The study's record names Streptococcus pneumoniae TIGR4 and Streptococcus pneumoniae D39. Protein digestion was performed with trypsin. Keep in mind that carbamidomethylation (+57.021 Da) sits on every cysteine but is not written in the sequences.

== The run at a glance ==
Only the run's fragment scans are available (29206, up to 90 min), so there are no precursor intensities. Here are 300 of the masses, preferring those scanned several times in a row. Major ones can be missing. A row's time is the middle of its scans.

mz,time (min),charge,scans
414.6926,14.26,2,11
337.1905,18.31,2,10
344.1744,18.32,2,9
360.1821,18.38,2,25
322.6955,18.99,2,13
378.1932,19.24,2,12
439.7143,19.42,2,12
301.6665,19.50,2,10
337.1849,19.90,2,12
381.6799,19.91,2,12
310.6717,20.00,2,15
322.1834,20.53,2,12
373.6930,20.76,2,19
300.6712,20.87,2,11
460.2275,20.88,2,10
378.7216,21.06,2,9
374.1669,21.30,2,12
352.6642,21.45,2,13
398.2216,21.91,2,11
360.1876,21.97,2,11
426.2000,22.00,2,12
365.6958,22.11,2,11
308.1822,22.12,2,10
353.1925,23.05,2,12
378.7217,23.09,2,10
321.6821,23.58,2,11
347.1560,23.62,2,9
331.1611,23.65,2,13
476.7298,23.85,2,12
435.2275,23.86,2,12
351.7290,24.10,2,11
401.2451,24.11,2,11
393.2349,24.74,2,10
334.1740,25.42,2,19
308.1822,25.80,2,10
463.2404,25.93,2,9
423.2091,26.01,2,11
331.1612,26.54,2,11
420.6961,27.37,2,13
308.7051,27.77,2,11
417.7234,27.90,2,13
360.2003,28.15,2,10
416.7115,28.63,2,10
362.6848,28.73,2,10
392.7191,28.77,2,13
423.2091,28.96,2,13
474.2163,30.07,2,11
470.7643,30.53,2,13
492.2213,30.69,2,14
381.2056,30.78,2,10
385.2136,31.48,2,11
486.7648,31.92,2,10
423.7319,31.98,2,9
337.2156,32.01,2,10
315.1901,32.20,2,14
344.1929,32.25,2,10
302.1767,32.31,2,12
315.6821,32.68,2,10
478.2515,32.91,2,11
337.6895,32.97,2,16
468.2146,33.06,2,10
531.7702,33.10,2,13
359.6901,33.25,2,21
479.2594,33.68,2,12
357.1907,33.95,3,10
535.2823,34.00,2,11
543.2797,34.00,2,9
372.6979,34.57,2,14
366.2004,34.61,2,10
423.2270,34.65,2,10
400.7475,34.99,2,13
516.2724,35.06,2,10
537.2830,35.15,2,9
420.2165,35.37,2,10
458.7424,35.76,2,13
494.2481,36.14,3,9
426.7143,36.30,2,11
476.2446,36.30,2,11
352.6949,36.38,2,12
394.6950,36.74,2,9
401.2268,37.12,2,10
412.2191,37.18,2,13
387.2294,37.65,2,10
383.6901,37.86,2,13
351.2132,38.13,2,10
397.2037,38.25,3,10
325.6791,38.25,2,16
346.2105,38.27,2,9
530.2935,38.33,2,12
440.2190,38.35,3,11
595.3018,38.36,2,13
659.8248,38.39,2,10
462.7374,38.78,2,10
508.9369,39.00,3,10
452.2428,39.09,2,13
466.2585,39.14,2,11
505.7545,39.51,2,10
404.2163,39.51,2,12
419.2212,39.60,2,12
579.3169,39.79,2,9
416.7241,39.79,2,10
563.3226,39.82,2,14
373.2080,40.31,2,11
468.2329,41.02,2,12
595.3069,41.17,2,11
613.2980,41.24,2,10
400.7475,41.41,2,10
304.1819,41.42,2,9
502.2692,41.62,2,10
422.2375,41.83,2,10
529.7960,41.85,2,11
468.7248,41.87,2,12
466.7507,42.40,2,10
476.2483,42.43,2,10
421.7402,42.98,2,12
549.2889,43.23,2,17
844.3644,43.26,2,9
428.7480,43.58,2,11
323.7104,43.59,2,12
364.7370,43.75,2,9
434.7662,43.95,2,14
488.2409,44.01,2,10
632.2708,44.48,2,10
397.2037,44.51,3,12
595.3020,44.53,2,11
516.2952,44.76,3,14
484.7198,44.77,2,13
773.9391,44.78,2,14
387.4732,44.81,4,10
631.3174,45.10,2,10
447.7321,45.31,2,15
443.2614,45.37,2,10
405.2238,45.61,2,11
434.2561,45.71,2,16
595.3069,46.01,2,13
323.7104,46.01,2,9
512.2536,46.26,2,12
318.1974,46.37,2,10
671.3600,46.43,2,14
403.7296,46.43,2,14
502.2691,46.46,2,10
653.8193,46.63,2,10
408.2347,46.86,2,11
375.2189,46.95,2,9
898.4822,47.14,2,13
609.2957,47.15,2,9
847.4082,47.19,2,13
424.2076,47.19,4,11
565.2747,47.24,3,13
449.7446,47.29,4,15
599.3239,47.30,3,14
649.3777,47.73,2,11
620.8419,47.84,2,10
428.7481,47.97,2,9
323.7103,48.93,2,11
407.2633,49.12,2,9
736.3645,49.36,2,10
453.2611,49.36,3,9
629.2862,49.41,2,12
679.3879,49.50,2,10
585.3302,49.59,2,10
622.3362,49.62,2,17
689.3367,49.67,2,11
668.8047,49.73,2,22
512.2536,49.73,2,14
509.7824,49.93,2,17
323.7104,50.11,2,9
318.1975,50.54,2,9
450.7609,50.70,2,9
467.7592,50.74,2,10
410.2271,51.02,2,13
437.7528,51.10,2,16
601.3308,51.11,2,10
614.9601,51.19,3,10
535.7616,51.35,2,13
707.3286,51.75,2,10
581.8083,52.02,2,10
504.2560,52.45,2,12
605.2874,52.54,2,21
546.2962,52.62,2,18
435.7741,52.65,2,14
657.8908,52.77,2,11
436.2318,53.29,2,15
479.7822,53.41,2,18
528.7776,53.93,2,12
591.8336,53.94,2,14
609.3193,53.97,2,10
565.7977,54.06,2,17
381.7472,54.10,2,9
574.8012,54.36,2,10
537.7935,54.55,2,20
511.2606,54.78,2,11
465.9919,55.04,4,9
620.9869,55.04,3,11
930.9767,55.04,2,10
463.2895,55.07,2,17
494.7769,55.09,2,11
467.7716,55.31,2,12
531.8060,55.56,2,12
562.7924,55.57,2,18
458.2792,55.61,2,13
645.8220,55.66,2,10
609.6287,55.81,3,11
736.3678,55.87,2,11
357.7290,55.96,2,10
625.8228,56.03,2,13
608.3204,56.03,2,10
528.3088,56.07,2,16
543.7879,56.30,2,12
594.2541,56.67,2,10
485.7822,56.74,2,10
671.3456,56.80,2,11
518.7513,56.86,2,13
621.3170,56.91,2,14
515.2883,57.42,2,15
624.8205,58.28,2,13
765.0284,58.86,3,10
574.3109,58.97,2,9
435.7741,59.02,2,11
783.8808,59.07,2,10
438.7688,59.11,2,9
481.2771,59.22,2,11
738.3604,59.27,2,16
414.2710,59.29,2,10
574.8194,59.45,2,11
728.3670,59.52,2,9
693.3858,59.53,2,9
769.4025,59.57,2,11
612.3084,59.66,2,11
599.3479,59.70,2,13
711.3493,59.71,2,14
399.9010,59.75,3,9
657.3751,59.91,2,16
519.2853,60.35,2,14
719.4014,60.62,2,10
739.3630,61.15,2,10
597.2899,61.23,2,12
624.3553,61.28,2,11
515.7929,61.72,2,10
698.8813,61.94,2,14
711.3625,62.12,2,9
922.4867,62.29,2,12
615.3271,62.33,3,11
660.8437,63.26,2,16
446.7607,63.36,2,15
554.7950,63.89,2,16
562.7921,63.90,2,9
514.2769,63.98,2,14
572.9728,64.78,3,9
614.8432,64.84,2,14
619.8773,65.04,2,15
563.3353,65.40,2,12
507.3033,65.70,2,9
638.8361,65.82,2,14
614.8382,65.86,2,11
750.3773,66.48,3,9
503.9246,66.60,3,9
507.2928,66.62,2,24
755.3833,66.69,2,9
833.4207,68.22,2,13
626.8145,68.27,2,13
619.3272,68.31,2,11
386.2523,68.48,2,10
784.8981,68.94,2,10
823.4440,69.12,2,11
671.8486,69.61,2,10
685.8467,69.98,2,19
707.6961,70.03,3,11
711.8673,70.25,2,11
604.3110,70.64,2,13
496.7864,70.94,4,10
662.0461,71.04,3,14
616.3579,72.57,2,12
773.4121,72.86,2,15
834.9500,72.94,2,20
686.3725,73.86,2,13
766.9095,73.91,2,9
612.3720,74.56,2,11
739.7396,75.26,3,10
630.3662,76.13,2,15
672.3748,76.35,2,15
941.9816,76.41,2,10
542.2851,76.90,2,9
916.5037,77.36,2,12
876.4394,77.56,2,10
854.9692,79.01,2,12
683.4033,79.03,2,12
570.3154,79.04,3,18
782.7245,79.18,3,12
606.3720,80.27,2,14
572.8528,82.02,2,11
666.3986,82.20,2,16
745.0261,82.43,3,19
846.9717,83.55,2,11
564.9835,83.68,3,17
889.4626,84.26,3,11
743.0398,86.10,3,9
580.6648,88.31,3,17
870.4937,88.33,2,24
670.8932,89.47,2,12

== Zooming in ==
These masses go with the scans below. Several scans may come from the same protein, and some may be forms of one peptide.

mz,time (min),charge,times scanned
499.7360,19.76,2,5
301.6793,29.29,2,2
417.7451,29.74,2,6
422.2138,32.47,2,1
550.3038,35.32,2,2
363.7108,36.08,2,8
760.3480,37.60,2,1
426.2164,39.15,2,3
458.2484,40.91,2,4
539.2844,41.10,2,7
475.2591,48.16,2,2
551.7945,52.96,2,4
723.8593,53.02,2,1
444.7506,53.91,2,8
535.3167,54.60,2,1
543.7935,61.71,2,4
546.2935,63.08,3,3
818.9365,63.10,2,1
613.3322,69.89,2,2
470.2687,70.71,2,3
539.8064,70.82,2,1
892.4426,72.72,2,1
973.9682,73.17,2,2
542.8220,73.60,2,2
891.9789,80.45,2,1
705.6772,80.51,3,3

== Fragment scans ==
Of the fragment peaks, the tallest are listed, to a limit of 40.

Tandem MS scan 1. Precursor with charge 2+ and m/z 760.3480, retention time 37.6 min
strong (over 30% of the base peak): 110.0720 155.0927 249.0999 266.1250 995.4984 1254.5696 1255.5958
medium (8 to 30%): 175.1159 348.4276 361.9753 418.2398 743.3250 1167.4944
Marked peaks: 175.1159 = y(1) | 418.2398 = y(4) | 995.4984 = y(9) | 1254.5696 = y(12) | 266.1250 = b(2) | 249.0999 = b(2)-17 | 110.0720 = H immonium
Peptide: HQSGDQASQYAATR (prob. 90%)
Protein: Protein DltD (dltD, A0A0H2ZNR2)

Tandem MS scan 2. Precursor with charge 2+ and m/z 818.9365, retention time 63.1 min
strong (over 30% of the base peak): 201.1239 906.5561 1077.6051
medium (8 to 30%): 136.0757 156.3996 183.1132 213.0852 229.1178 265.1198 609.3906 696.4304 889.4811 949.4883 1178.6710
Marked peaks: 609.3906 = y(5) | 906.5561 = y(8) | 1077.6051 = y(10) | 1178.6710 = y(11) | 229.1178 = b(2) | 201.1239 = a(2)
Peptide: EVETTGNPLSHAILR (prob. 90%)
Protein: Phospho-2-dehydro-3-deoxyheptonate aldolase (SPD_1511, A0A0H2ZQ82)

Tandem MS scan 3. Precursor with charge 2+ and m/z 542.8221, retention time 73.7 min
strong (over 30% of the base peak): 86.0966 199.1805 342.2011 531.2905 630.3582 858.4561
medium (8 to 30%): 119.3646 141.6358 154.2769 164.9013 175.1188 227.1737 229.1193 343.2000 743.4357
Marked peaks: 175.1188 = y(1) | 531.2905 = y(5) | 630.3582 = y(6) | 743.4357 = y(7) | 858.4561 = y(8) | 227.1737 = b(2) | 342.2011 = b(3) | 199.1805 = a(2) | 229.1193 = LD internal | 86.0966 = L/I immonium
Peptide: LLDLVGLADR (prob. 99%)
Protein: Methionine import ATP-binding protein MetN (metN, Q97T09)

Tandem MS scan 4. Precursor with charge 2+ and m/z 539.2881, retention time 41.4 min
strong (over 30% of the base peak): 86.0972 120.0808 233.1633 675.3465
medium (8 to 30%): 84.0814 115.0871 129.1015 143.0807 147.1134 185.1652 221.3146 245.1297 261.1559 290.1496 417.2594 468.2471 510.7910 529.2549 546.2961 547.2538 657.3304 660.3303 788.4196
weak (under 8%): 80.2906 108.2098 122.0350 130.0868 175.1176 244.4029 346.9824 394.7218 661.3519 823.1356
Marked peaks: 147.1134 = y(1) | 417.2594 = y(3) | 546.2961 = y(4) | 675.3465 = y(5) | 788.4196 = y(6) | 394.7218 = y(6)^2 | 468.2471 = y(7)^2 | 143.0807 = b(2) | 290.1496 = b(3) | 129.1015 = y(1)-18 | 130.0868 = y(1)-17 | 657.3304 = y(5)-18 | 115.0871 = a(2) | 84.0814 = K-17 immonium | 86.0972 = L/I immonium | 120.0808 = F immonium
Peptide: AAFIEENRK (prob. 99%)
Protein: DUF3042 domain-containing protein (SPD_0582, A0A0H2ZMX2)

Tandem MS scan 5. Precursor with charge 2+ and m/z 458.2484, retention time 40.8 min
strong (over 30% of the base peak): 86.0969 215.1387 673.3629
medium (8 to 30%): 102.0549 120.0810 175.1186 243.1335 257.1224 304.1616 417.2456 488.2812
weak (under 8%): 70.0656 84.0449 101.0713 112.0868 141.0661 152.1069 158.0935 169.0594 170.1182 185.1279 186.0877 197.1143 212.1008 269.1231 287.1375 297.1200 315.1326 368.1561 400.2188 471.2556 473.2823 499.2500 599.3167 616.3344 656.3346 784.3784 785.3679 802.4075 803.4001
Marked peaks: 175.1186 = y(1) | 304.1616 = y(2) | 417.2456 = y(3) | 488.2812 = y(4) | 616.3344 = y(5) | 673.3629 = y(6) | 802.4075 = y(7) | 243.1335 = b(2) | 499.2500 = b(5) | 158.0935 = y(1)-17 | 287.1375 = y(2)-17 | 400.2188 = y(3)-17 | 471.2556 = y(4)-17 | 599.3167 = y(5)-17 | 656.3346 = y(6)-17 | 785.3679 = y(7)-17 | 215.1387 = a(2) | 185.1279 = AL internal | 186.0877 = GQ internal | 257.1224 = GQA internal | 84.0449 = E-18 immonium | 86.0969 = L/I immonium | 101.0713 = Q immonium | 102.0549 = E immonium | 112.0868 = R-17 immonium
Peptide: LEGQALER (prob. 99%)
Protein: Phospho-2-dehydro-3-deoxyheptonate aldolase (SPD_1511, A0A0H2ZQ82)

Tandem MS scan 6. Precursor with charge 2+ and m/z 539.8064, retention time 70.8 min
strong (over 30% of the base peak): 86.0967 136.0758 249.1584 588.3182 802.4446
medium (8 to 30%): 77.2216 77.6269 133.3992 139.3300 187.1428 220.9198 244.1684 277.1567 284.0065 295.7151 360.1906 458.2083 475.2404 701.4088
Marked peaks: 475.2404 = y(3) | 588.3182 = y(4) | 701.4088 = y(5) | 802.4446 = y(6) | 277.1567 = b(2) | 458.2083 = y(3)-17 | 360.1906 = b(3)-18 | 249.1584 = a(2) | 86.0967 = L/I immonium | 136.0758 = Y immonium
Peptide: LYTLIWNR (prob. 99%)
Protein: DNA topoisomerase 1 (topA, A0A0H2ZPV8)

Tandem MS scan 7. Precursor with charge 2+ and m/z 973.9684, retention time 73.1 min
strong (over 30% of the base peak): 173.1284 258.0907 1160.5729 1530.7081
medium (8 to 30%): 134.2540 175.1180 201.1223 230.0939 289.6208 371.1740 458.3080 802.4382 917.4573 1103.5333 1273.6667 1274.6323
Marked peaks: 175.1180 = y(1) | 458.3080 = y(4) | 802.4382 = y(7) | 917.4573 = y(8) | 1103.5333 = y(9) | 1160.5729 = y(10) | 1273.6667 = y(11) | 1530.7081 = y(13) | 201.1223 = b(2) | 173.1284 = a(2) | 230.0939 = PC-28 internal | 258.0907 = PC internal | 371.1740 = PCL internal
Peptide: SITDPCLGWDNTEALVR (prob. 99%)
Protein: Phospho-2-dehydro-3-deoxyheptonate aldolase (SPD_1511, A0A0H2ZQ82)

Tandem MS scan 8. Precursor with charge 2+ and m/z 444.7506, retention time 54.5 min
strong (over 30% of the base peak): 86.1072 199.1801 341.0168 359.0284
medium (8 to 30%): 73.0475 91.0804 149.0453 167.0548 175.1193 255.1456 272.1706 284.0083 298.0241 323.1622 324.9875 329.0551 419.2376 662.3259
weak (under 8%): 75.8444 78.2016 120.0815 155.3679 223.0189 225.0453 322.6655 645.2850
Marked peaks: 175.1193 = y(1) | 272.1706 = y(2) | 419.2376 = y(3) | 662.3259 = y(5) | 255.1456 = y(2)-17 | 322.6655 = y(5)-18^2 | 199.1801 = a(2) | 120.0815 = F immonium
Peptide: LIQDFPR (prob. 98%)
Protein: Arginine--tRNA ligase (argS, Q04I94)

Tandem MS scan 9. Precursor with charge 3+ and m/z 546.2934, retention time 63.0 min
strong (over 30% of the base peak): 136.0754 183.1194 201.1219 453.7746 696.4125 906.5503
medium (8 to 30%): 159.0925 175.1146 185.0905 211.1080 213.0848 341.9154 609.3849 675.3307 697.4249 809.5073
Marked peaks: 609.3849 = y(5) | 696.4125 = y(6) | 809.5073 = y(7) | 906.5503 = y(8) | 453.7746 = y(8)^2 | 675.3307 = b(13)^2 | 211.1080 = b(2)-18 | 201.1219 = a(2)
Peptide: EVETTGNPLSHAILR (prob. 90%)
Protein: Phospho-2-dehydro-3-deoxyheptonate aldolase (SPD_1511, A0A0H2ZQ82)

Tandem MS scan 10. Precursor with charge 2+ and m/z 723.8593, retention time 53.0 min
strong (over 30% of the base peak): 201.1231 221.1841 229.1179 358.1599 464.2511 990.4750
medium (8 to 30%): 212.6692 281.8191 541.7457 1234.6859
Marked peaks: 464.2511 = y(4) | 990.4750 = y(9) | 229.1179 = b(2) | 358.1599 = b(3) | 201.1231 = a(2)
Peptide: VEEVPDNVTPYGK (prob. 90%)
Protein: Acetoin dehydrogenase complex, E2 component, dihydrolipoamide acetyltransferase, putative (SPD_1026, A0A0H2ZLY0)

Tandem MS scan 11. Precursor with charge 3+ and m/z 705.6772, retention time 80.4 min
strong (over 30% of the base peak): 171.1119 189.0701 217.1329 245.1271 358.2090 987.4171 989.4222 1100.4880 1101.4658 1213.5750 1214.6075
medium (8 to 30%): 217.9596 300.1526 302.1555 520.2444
Marked peaks: 520.2444 = y(5) | 987.4171 = y(9) | 1100.4880 = y(10) | 1213.5750 = y(11) | 189.0701 = b(2) | 302.1555 = b(3)
Peptide: MGLENPFIIIDTNHDNSGK (prob. 45%); MGLENPFILIDTNHDNSGK (prob. 45%)
The I/L forms fit the peaks equally well.
Protein: Phospho-2-dehydro-3-deoxyheptonate aldolase (SPD_1511, A0A0H2ZQ82)

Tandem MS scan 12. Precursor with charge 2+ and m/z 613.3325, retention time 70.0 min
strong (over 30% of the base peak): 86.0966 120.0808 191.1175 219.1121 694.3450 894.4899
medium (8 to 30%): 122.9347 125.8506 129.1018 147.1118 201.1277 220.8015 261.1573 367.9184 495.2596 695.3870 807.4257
Marked peaks: 147.1118 = y(1) | 261.1573 = y(2) | 495.2596 = y(4) | 694.3450 = y(6) | 807.4257 = y(7) | 219.1121 = b(2) | 129.1018 = y(1)-18 | 191.1175 = a(2) | 86.0966 = L/I immonium | 120.0808 = F immonium
Peptide: FAISLAQSFNK (prob. 99%)
Protein: Arginine--tRNA ligase (argS, Q04I94)

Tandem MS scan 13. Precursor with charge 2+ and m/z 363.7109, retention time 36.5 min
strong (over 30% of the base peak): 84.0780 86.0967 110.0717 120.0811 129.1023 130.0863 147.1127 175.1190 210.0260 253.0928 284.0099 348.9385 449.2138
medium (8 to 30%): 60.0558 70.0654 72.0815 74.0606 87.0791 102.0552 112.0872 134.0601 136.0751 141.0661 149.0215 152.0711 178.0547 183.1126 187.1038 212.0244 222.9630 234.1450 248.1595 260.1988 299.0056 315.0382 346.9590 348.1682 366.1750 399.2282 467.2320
Marked peaks: -
Peptide: none found

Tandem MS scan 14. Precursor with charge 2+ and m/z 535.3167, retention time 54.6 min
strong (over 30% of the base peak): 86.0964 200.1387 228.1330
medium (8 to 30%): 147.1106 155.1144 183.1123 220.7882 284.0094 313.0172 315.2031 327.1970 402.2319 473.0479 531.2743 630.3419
Marked peaks: 147.1106 = y(1) | 315.2031 = y(3) | 402.2319 = y(4) | 531.2743 = y(5) | 630.3419 = y(6) | 228.1330 = b(2) | 327.1970 = b(3) | 200.1387 = a(2) | 86.0964 = L/I immonium
Peptide: NLVIVESPAK (prob. 99%)
Protein: DNA topoisomerase 1 (topA, A0A0H2ZPV8)

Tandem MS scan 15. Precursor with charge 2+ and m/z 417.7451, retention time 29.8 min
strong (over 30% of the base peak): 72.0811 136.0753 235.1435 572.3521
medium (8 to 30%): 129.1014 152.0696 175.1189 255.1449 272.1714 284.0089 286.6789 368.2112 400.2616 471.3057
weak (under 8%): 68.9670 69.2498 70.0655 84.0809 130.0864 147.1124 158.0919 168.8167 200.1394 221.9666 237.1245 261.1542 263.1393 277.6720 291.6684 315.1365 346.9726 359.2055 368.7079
Marked peaks: 175.1189 = y(1) | 272.1714 = y(2) | 471.3057 = y(4) | 572.3521 = y(5) | 286.6789 = y(5)^2 | 368.2112 = y(6)^2 | 263.1393 = b(2) | 158.0919 = y(1)-17 | 255.1449 = y(2)-17 | 277.6720 = y(5)-18^2 | 359.2055 = y(6)-18^2 | 235.1435 = a(2) | 200.1394 = AK internal | 70.0655 = P immonium | 72.0811 = V immonium | 84.0809 = K-17 immonium | 136.0753 = Y immonium
Peptide: VYTAKPR (prob. 99%)
Protein: Phospho-2-dehydro-3-deoxyheptonate aldolase (SPD_1511, A0A0H2ZQ82)

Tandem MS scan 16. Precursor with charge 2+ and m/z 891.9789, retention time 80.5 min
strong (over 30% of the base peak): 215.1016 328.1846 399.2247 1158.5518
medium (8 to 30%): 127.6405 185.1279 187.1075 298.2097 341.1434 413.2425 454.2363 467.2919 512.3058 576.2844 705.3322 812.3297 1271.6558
Marked peaks: 705.3322 = y(6) | 1158.5518 = y(10) | 1271.6558 = y(11) | 215.1016 = b(2) | 328.1846 = b(3) | 399.2247 = b(4) | 512.3058 = b(5) | 187.1075 = a(2) | 185.1279 = LA internal | 298.2097 = LAL internal | 341.1434 = PEN internal
Peptide: DVLALLPENIENDSIK (prob. 90%)
Protein: Acetoin dehydrogenase complex, E2 component, dihydrolipoamide acetyltransferase, putative (SPD_1026, A0A0H2ZLY0)

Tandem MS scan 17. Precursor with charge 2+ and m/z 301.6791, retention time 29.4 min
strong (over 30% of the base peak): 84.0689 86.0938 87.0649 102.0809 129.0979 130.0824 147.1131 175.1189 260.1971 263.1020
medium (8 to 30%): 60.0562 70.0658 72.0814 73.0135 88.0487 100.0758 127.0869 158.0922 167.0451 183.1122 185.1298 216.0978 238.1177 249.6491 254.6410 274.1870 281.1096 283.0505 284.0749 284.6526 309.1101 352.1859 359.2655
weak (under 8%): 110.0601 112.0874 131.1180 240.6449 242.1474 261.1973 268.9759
Marked peaks: -
Peptide: unidentified

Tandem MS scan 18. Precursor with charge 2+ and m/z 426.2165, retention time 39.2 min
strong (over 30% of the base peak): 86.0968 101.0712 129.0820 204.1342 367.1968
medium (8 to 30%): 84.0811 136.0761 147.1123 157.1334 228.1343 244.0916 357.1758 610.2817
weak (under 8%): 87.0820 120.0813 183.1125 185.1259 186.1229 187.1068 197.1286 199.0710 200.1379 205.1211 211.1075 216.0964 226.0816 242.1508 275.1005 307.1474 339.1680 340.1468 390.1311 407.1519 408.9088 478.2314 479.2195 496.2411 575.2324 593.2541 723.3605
Marked peaks: 147.1123 = y(1) | 204.1342 = y(2) | 367.1968 = y(3) | 496.2411 = y(4) | 610.2817 = y(5) | 723.3605 = y(6) | 242.1508 = b(3) | 186.1229 = y(2)-18 | 187.1068 = y(2)-17 | 478.2314 = y(4)-18 | 593.2541 = y(5)-17 | 339.1680 = b(4)-17 | 101.0712 = a(2) | 200.1379 = LN-28 internal | 216.0964 = NE-28 internal | 226.0816 = NE-18 internal | 228.1343 = LN internal | 244.0916 = NE internal | 357.1758 = LNE internal | 407.1519 = NEY internal | 84.0811 = K-17 immonium | 86.0968 = L/I immonium | 136.0761 = Y immonium
Peptide: GALNEYGK (prob. 70%); GAINEYGK (prob. 30%)
The I/L forms fit the peaks equally well.
Protein: Phospho-2-dehydro-3-deoxyheptonate aldolase (SPD_1511, A0A0H2ZQ82)

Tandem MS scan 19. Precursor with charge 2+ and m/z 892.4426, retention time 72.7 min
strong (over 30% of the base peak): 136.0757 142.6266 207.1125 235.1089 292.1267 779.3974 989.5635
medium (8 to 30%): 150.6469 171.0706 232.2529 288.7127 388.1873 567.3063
Marked peaks: 989.5635 = y(8) | 235.1089 = b(2) | 292.1267 = b(3) | 207.1125 = a(2) | 136.0757 = Y immonium
Peptide: YAGASTDEPLLNELYK (prob. 60%)
Protein: Methionine import ATP-binding protein MetN (metN, Q97T09), if the peptide is right

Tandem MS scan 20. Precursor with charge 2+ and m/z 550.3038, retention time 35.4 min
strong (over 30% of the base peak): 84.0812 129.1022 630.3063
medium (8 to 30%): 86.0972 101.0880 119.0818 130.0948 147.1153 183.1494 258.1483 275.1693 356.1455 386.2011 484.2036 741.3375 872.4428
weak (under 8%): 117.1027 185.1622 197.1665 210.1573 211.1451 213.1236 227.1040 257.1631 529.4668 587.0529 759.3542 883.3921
Marked peaks: 147.1153 = y(1) | 275.1693 = y(2) | 630.3063 = y(5) | 759.3542 = y(6) | 872.4428 = y(7) | 129.1022 = y(1)-18 | 257.1631 = y(2)-18 | 258.1483 = y(2)-17 | 386.2011 = y(3)-18 | 741.3375 = y(6)-18 | 210.1573 = b(2)-18 | 211.1451 = b(2)-17 | 356.1455 = EPE internal | 484.2036 = PEEQ internal | 84.0812 = K-17 immonium | 86.0972 = L/I immonium
Peptide: KVIEPEEQK (prob. 99%)
Protein: DUF3042 domain-containing protein (SPD_0582, A0A0H2ZMX2)

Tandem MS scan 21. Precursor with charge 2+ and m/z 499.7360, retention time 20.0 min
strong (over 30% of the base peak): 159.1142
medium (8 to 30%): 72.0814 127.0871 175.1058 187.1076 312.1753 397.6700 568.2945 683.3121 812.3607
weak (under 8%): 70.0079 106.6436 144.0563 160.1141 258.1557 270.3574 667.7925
Marked peaks: 312.1753 = y(2) | 568.2945 = y(4) | 683.3121 = y(5) | 812.3607 = y(6) | 187.1076 = b(2) | 159.1142 = a(2) | 72.0814 = V immonium
Peptide: SVEDQQHR (prob. 99%)
Protein: Phospho-2-dehydro-3-deoxyheptonate aldolase (SPD_1511, A0A0H2ZQ82)

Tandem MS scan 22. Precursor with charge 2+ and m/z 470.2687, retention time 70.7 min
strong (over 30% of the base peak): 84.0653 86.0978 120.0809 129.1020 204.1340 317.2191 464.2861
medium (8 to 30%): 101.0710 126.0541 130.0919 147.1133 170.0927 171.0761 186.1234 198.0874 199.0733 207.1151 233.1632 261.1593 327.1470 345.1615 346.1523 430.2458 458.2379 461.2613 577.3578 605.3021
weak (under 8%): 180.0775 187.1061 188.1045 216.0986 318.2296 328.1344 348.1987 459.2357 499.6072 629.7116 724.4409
Marked peaks: 147.1133 = y(1) | 204.1340 = y(2) | 317.2191 = y(3) | 464.2861 = y(4) | 724.4409 = y(6) | 216.0986 = b(2) | 129.1020 = y(1)-18 | 186.1234 = y(2)-18 | 187.1061 = y(2)-17 | 198.0874 = b(2)-18 | 199.0733 = b(2)-17 | 458.2379 = b(4)-18 | 101.0710 = a(1) | 188.1045 = a(2) | 461.2613 = p-18^2 | 233.1632 = FL-28 internal | 261.1593 = FL internal | 86.0978 = L/I immonium | 120.0809 = F immonium
Peptide: QSFLFLGK (prob. 99%)
Protein: Phospho-2-dehydro-3-deoxyheptonate aldolase (SPD_1511, A0A0H2ZQ82)

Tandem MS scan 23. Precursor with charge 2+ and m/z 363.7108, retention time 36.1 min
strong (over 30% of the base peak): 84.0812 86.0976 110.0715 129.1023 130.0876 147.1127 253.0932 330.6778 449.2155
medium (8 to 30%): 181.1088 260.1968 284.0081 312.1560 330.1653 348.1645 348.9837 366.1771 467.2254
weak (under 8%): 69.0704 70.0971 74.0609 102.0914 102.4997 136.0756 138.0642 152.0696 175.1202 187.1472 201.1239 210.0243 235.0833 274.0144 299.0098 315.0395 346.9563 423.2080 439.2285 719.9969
Marked peaks: -
Peptide: not identified

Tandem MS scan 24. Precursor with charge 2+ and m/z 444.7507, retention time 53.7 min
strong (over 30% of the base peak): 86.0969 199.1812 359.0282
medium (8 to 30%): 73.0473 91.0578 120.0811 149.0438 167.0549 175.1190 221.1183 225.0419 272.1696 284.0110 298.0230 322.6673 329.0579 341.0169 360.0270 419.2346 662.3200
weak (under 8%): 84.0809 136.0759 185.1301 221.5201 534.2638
The same precursor as scan 8. The peaks in common include that scan's y(1), y(2), y(3) and y(5).
Marked peaks: 175.1190 = y(1) | 272.1696 = y(2) | 419.2346 = y(3) | 534.2638 = y(4) | 662.3200 = y(5) | 199.1812 = a(2) | 86.0969 = L/I immonium | 120.0811 = F immonium
Peptide: LIQDFPR (prob. 99%)
Protein: Arginine--tRNA ligase (argS, Q04I94)

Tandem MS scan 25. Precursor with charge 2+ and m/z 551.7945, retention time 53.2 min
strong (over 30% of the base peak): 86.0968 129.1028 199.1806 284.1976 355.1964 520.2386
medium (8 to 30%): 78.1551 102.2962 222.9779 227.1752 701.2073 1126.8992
Marked peaks: 520.2386 = y(4) | 227.1752 = b(2) | 284.1976 = b(3) | 199.1806 = a(2) | 355.1964 = PEK internal | 86.0968 = L/I immonium
Peptide: LLGVEAPEKM(ox) (prob. 90%)
Protein: Arginine--tRNA ligase (argS, Q04I94)

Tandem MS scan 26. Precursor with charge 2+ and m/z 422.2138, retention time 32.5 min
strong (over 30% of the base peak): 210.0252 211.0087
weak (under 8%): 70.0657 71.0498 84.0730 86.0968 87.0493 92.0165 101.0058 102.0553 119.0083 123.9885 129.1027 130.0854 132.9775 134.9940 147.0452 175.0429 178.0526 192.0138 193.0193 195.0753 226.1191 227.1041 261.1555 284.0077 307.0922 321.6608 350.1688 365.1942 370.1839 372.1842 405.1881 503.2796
Marked peaks: 261.1555 = y(2) | 503.2796 = y(4) | 365.1942 = y(6)^2 | 129.1027 = y(1)-18 | 130.0854 = y(1)-17 | 372.1842 = y(3)-18 | 195.0753 = b(2)-17 | 70.0657 = P immonium | 86.0968 = L/I immonium | 102.0553 = E immonium
Peptide: NPELENK (prob. 90%)
Protein: Arginine--tRNA ligase (argS, Q04I94)

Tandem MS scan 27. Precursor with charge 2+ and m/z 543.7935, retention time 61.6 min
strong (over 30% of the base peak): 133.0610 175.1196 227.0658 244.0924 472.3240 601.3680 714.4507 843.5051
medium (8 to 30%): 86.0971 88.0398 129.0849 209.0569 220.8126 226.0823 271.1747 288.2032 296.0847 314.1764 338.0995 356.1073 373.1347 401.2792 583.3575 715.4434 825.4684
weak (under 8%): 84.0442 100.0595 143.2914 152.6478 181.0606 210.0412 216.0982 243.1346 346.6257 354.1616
Marked peaks: 175.1196 = y(1) | 288.2032 = y(2) | 472.3240 = y(4) | 601.3680 = y(5) | 714.4507 = y(6) | 244.0924 = b(2) | 373.1347 = b(3) | 271.1747 = y(2)-17 | 583.3575 = y(5)-18 | 226.0823 = b(2)-18 | 227.0658 = b(2)-17 | 356.1073 = b(3)-17 | 88.0398 = a(1) | 216.0982 = a(2) | 243.1346 = EL internal | 84.0442 = E-18 immonium | 86.0971 = L/I immonium
Peptide: DQELEAIIR (prob. 99%)
Protein: Phospho-2-dehydro-3-deoxyheptonate aldolase (SPD_1511, A0A0H2ZQ82)

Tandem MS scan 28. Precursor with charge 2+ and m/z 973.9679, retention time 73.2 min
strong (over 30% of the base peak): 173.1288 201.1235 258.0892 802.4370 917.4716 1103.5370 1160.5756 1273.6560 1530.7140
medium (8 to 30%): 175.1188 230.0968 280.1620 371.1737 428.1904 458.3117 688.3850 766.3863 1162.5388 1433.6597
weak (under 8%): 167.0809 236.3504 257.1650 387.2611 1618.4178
The same precursor as scan 7 and at about the same time. Shared peaks include scan 7's y(1), y(4), y(7), y(8), y(9), y(10), y(11) and y(13).
Marked peaks: 175.1188 = y(1) | 458.3117 = y(4) | 802.4370 = y(7) | 917.4716 = y(8) | 1103.5370 = y(9) | 1160.5756 = y(10) | 1273.6560 = y(11) | 1433.6597 = y(12) | 1530.7140 = y(13) | 201.1235 = b(2) | 257.1650 = y(2)-17 | 173.1288 = a(2) | 230.0968 = PC-28 internal | 258.0892 = PC internal | 371.1737 = PCL internal
Peptide: SITDPCLGWDNTEALVR (prob. 99%)
Protein: Phospho-2-dehydro-3-deoxyheptonate aldolase (SPD_1511, A0A0H2ZQ82)

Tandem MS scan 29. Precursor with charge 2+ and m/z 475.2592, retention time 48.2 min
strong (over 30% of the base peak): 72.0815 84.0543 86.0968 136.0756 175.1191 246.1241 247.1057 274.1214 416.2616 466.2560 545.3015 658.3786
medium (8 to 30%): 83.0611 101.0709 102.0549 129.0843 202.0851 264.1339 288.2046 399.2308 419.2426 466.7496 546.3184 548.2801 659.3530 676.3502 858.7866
Marked peaks: 175.1191 = y(1) | 288.2046 = y(2) | 416.2616 = y(3) | 545.3015 = y(4) | 658.3786 = y(5) | 399.2308 = y(3)-17 | 274.1214 = b(2)-18 | 101.0709 = a(1) | 264.1339 = a(2) | 466.2560 = p-18^2 | 466.7496 = p-17^2 | 86.0968 = L/I immonium | 102.0549 = E immonium | 136.0756 = Y immonium
Peptide: QYIEQIR (prob. 99%)
Protein: Phospho-2-dehydro-3-deoxyheptonate aldolase (SPD_1511, A0A0H2ZQ82)

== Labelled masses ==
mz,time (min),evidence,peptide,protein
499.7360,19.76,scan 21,SVEDQQHR,Phospho-2-dehydro-3-deoxyheptonate aldolase (A0A0H2ZQ82)
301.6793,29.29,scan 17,no label,-
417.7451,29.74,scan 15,VYTAKPR,Phospho-2-dehydro-3-deoxyheptonate aldolase (A0A0H2ZQ82)
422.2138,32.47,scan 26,NPELENK,argS
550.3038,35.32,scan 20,KVIEPEEQK,DUF3042 domain-containing protein (A0A0H2ZMX2)
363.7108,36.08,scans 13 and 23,no label,-
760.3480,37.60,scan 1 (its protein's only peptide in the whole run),HQSGDQASQYAATR,dltD (rests on one peptide)
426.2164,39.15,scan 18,GALNEYGK (I or L uncertain),Phospho-2-dehydro-3-deoxyheptonate aldolase (A0A0H2ZQ82)
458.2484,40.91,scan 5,LEGQALER,Phospho-2-dehydro-3-deoxyheptonate aldolase (A0A0H2ZQ82)
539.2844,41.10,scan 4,AAFIEENRK,DUF3042 domain-containing protein (A0A0H2ZMX2)
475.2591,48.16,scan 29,QYIEQIR,Phospho-2-dehydro-3-deoxyheptonate aldolase (A0A0H2ZQ82)
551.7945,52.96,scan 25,LLGVEAPEKM(ox),argS
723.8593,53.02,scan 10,VEEVPDNVTPYGK,"Acetoin dehydrogenase complex, E2 component, dihydrolipoamide acetyltransferase, putative (A0A0H2ZLY0)"
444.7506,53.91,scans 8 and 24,LIQDFPR,argS
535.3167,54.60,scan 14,NLVIVESPAK,topA
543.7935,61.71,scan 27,DQELEAIIR,Phospho-2-dehydro-3-deoxyheptonate aldolase (A0A0H2ZQ82)
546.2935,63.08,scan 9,EVETTGNPLSHAILR,Phospho-2-dehydro-3-deoxyheptonate aldolase (A0A0H2ZQ82)
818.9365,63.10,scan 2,EVETTGNPLSHAILR,Phospho-2-dehydro-3-deoxyheptonate aldolase (A0A0H2ZQ82)
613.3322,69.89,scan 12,FAISLAQSFNK,argS
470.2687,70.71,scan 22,QSFLFLGK,Phospho-2-dehydro-3-deoxyheptonate aldolase (A0A0H2ZQ82)
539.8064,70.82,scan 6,LYTLIWNR,topA
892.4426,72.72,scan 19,YAGASTDEPLLNELYK (uncertain),"metN, if the peptide is right"
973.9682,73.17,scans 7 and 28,SITDPCLGWDNTEALVR,Phospho-2-dehydro-3-deoxyheptonate aldolase (A0A0H2ZQ82)
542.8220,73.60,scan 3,LLDLVGLADR,metN
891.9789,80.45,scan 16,DVLALLPENIENDSIK,"Acetoin dehydrogenase complex, E2 component, dihydrolipoamide acetyltransferase, putative (A0A0H2ZLY0)"
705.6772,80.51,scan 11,MGLENPFIIIDTNHDNSGK (I or L uncertain),Phospho-2-dehydro-3-deoxyheptonate aldolase (A0A0H2ZQ82)

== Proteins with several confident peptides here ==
- Scans 2, 5, 7, 9, 11, 15, 18, 21, 22, 27, 28 and 29: 10 peptides of Phospho-2-dehydro-3-deoxyheptonate aldolase (SPD_1511, A0A0H2ZQ82). These scans cover residues 21-28, 33-41, 86-92, 161-168, 202-232, 252-277 and 319-335 of its 343 residues.
- Scans 4 and 20: 2 peptides of DUF3042 domain-containing protein (SPD_0582, A0A0H2ZMX2). These scans cover residues 30-47 of its 56 residues.
- Scans 6 and 14: 2 peptides of DNA topoisomerase 1 (topA, A0A0H2ZPV8). These scans cover residues 15-24 and 379-386 of its 695 residues.
- Scans 8, 12, 24, 25 and 26: 4 peptides of Arginine--tRNA ligase (argS, Q04I94). These scans cover residues 401-407, 487-493, 510-520 and 554-563 of its 563 residues.
- Scans 10 and 16: 2 peptides of Acetoin dehydrogenase complex, E2 component, dihydrolipoamide acetyltransferase, putative (SPD_1026, A0A0H2ZLY0). These scans cover residues 82-97 and 105-117 of its 347 residues.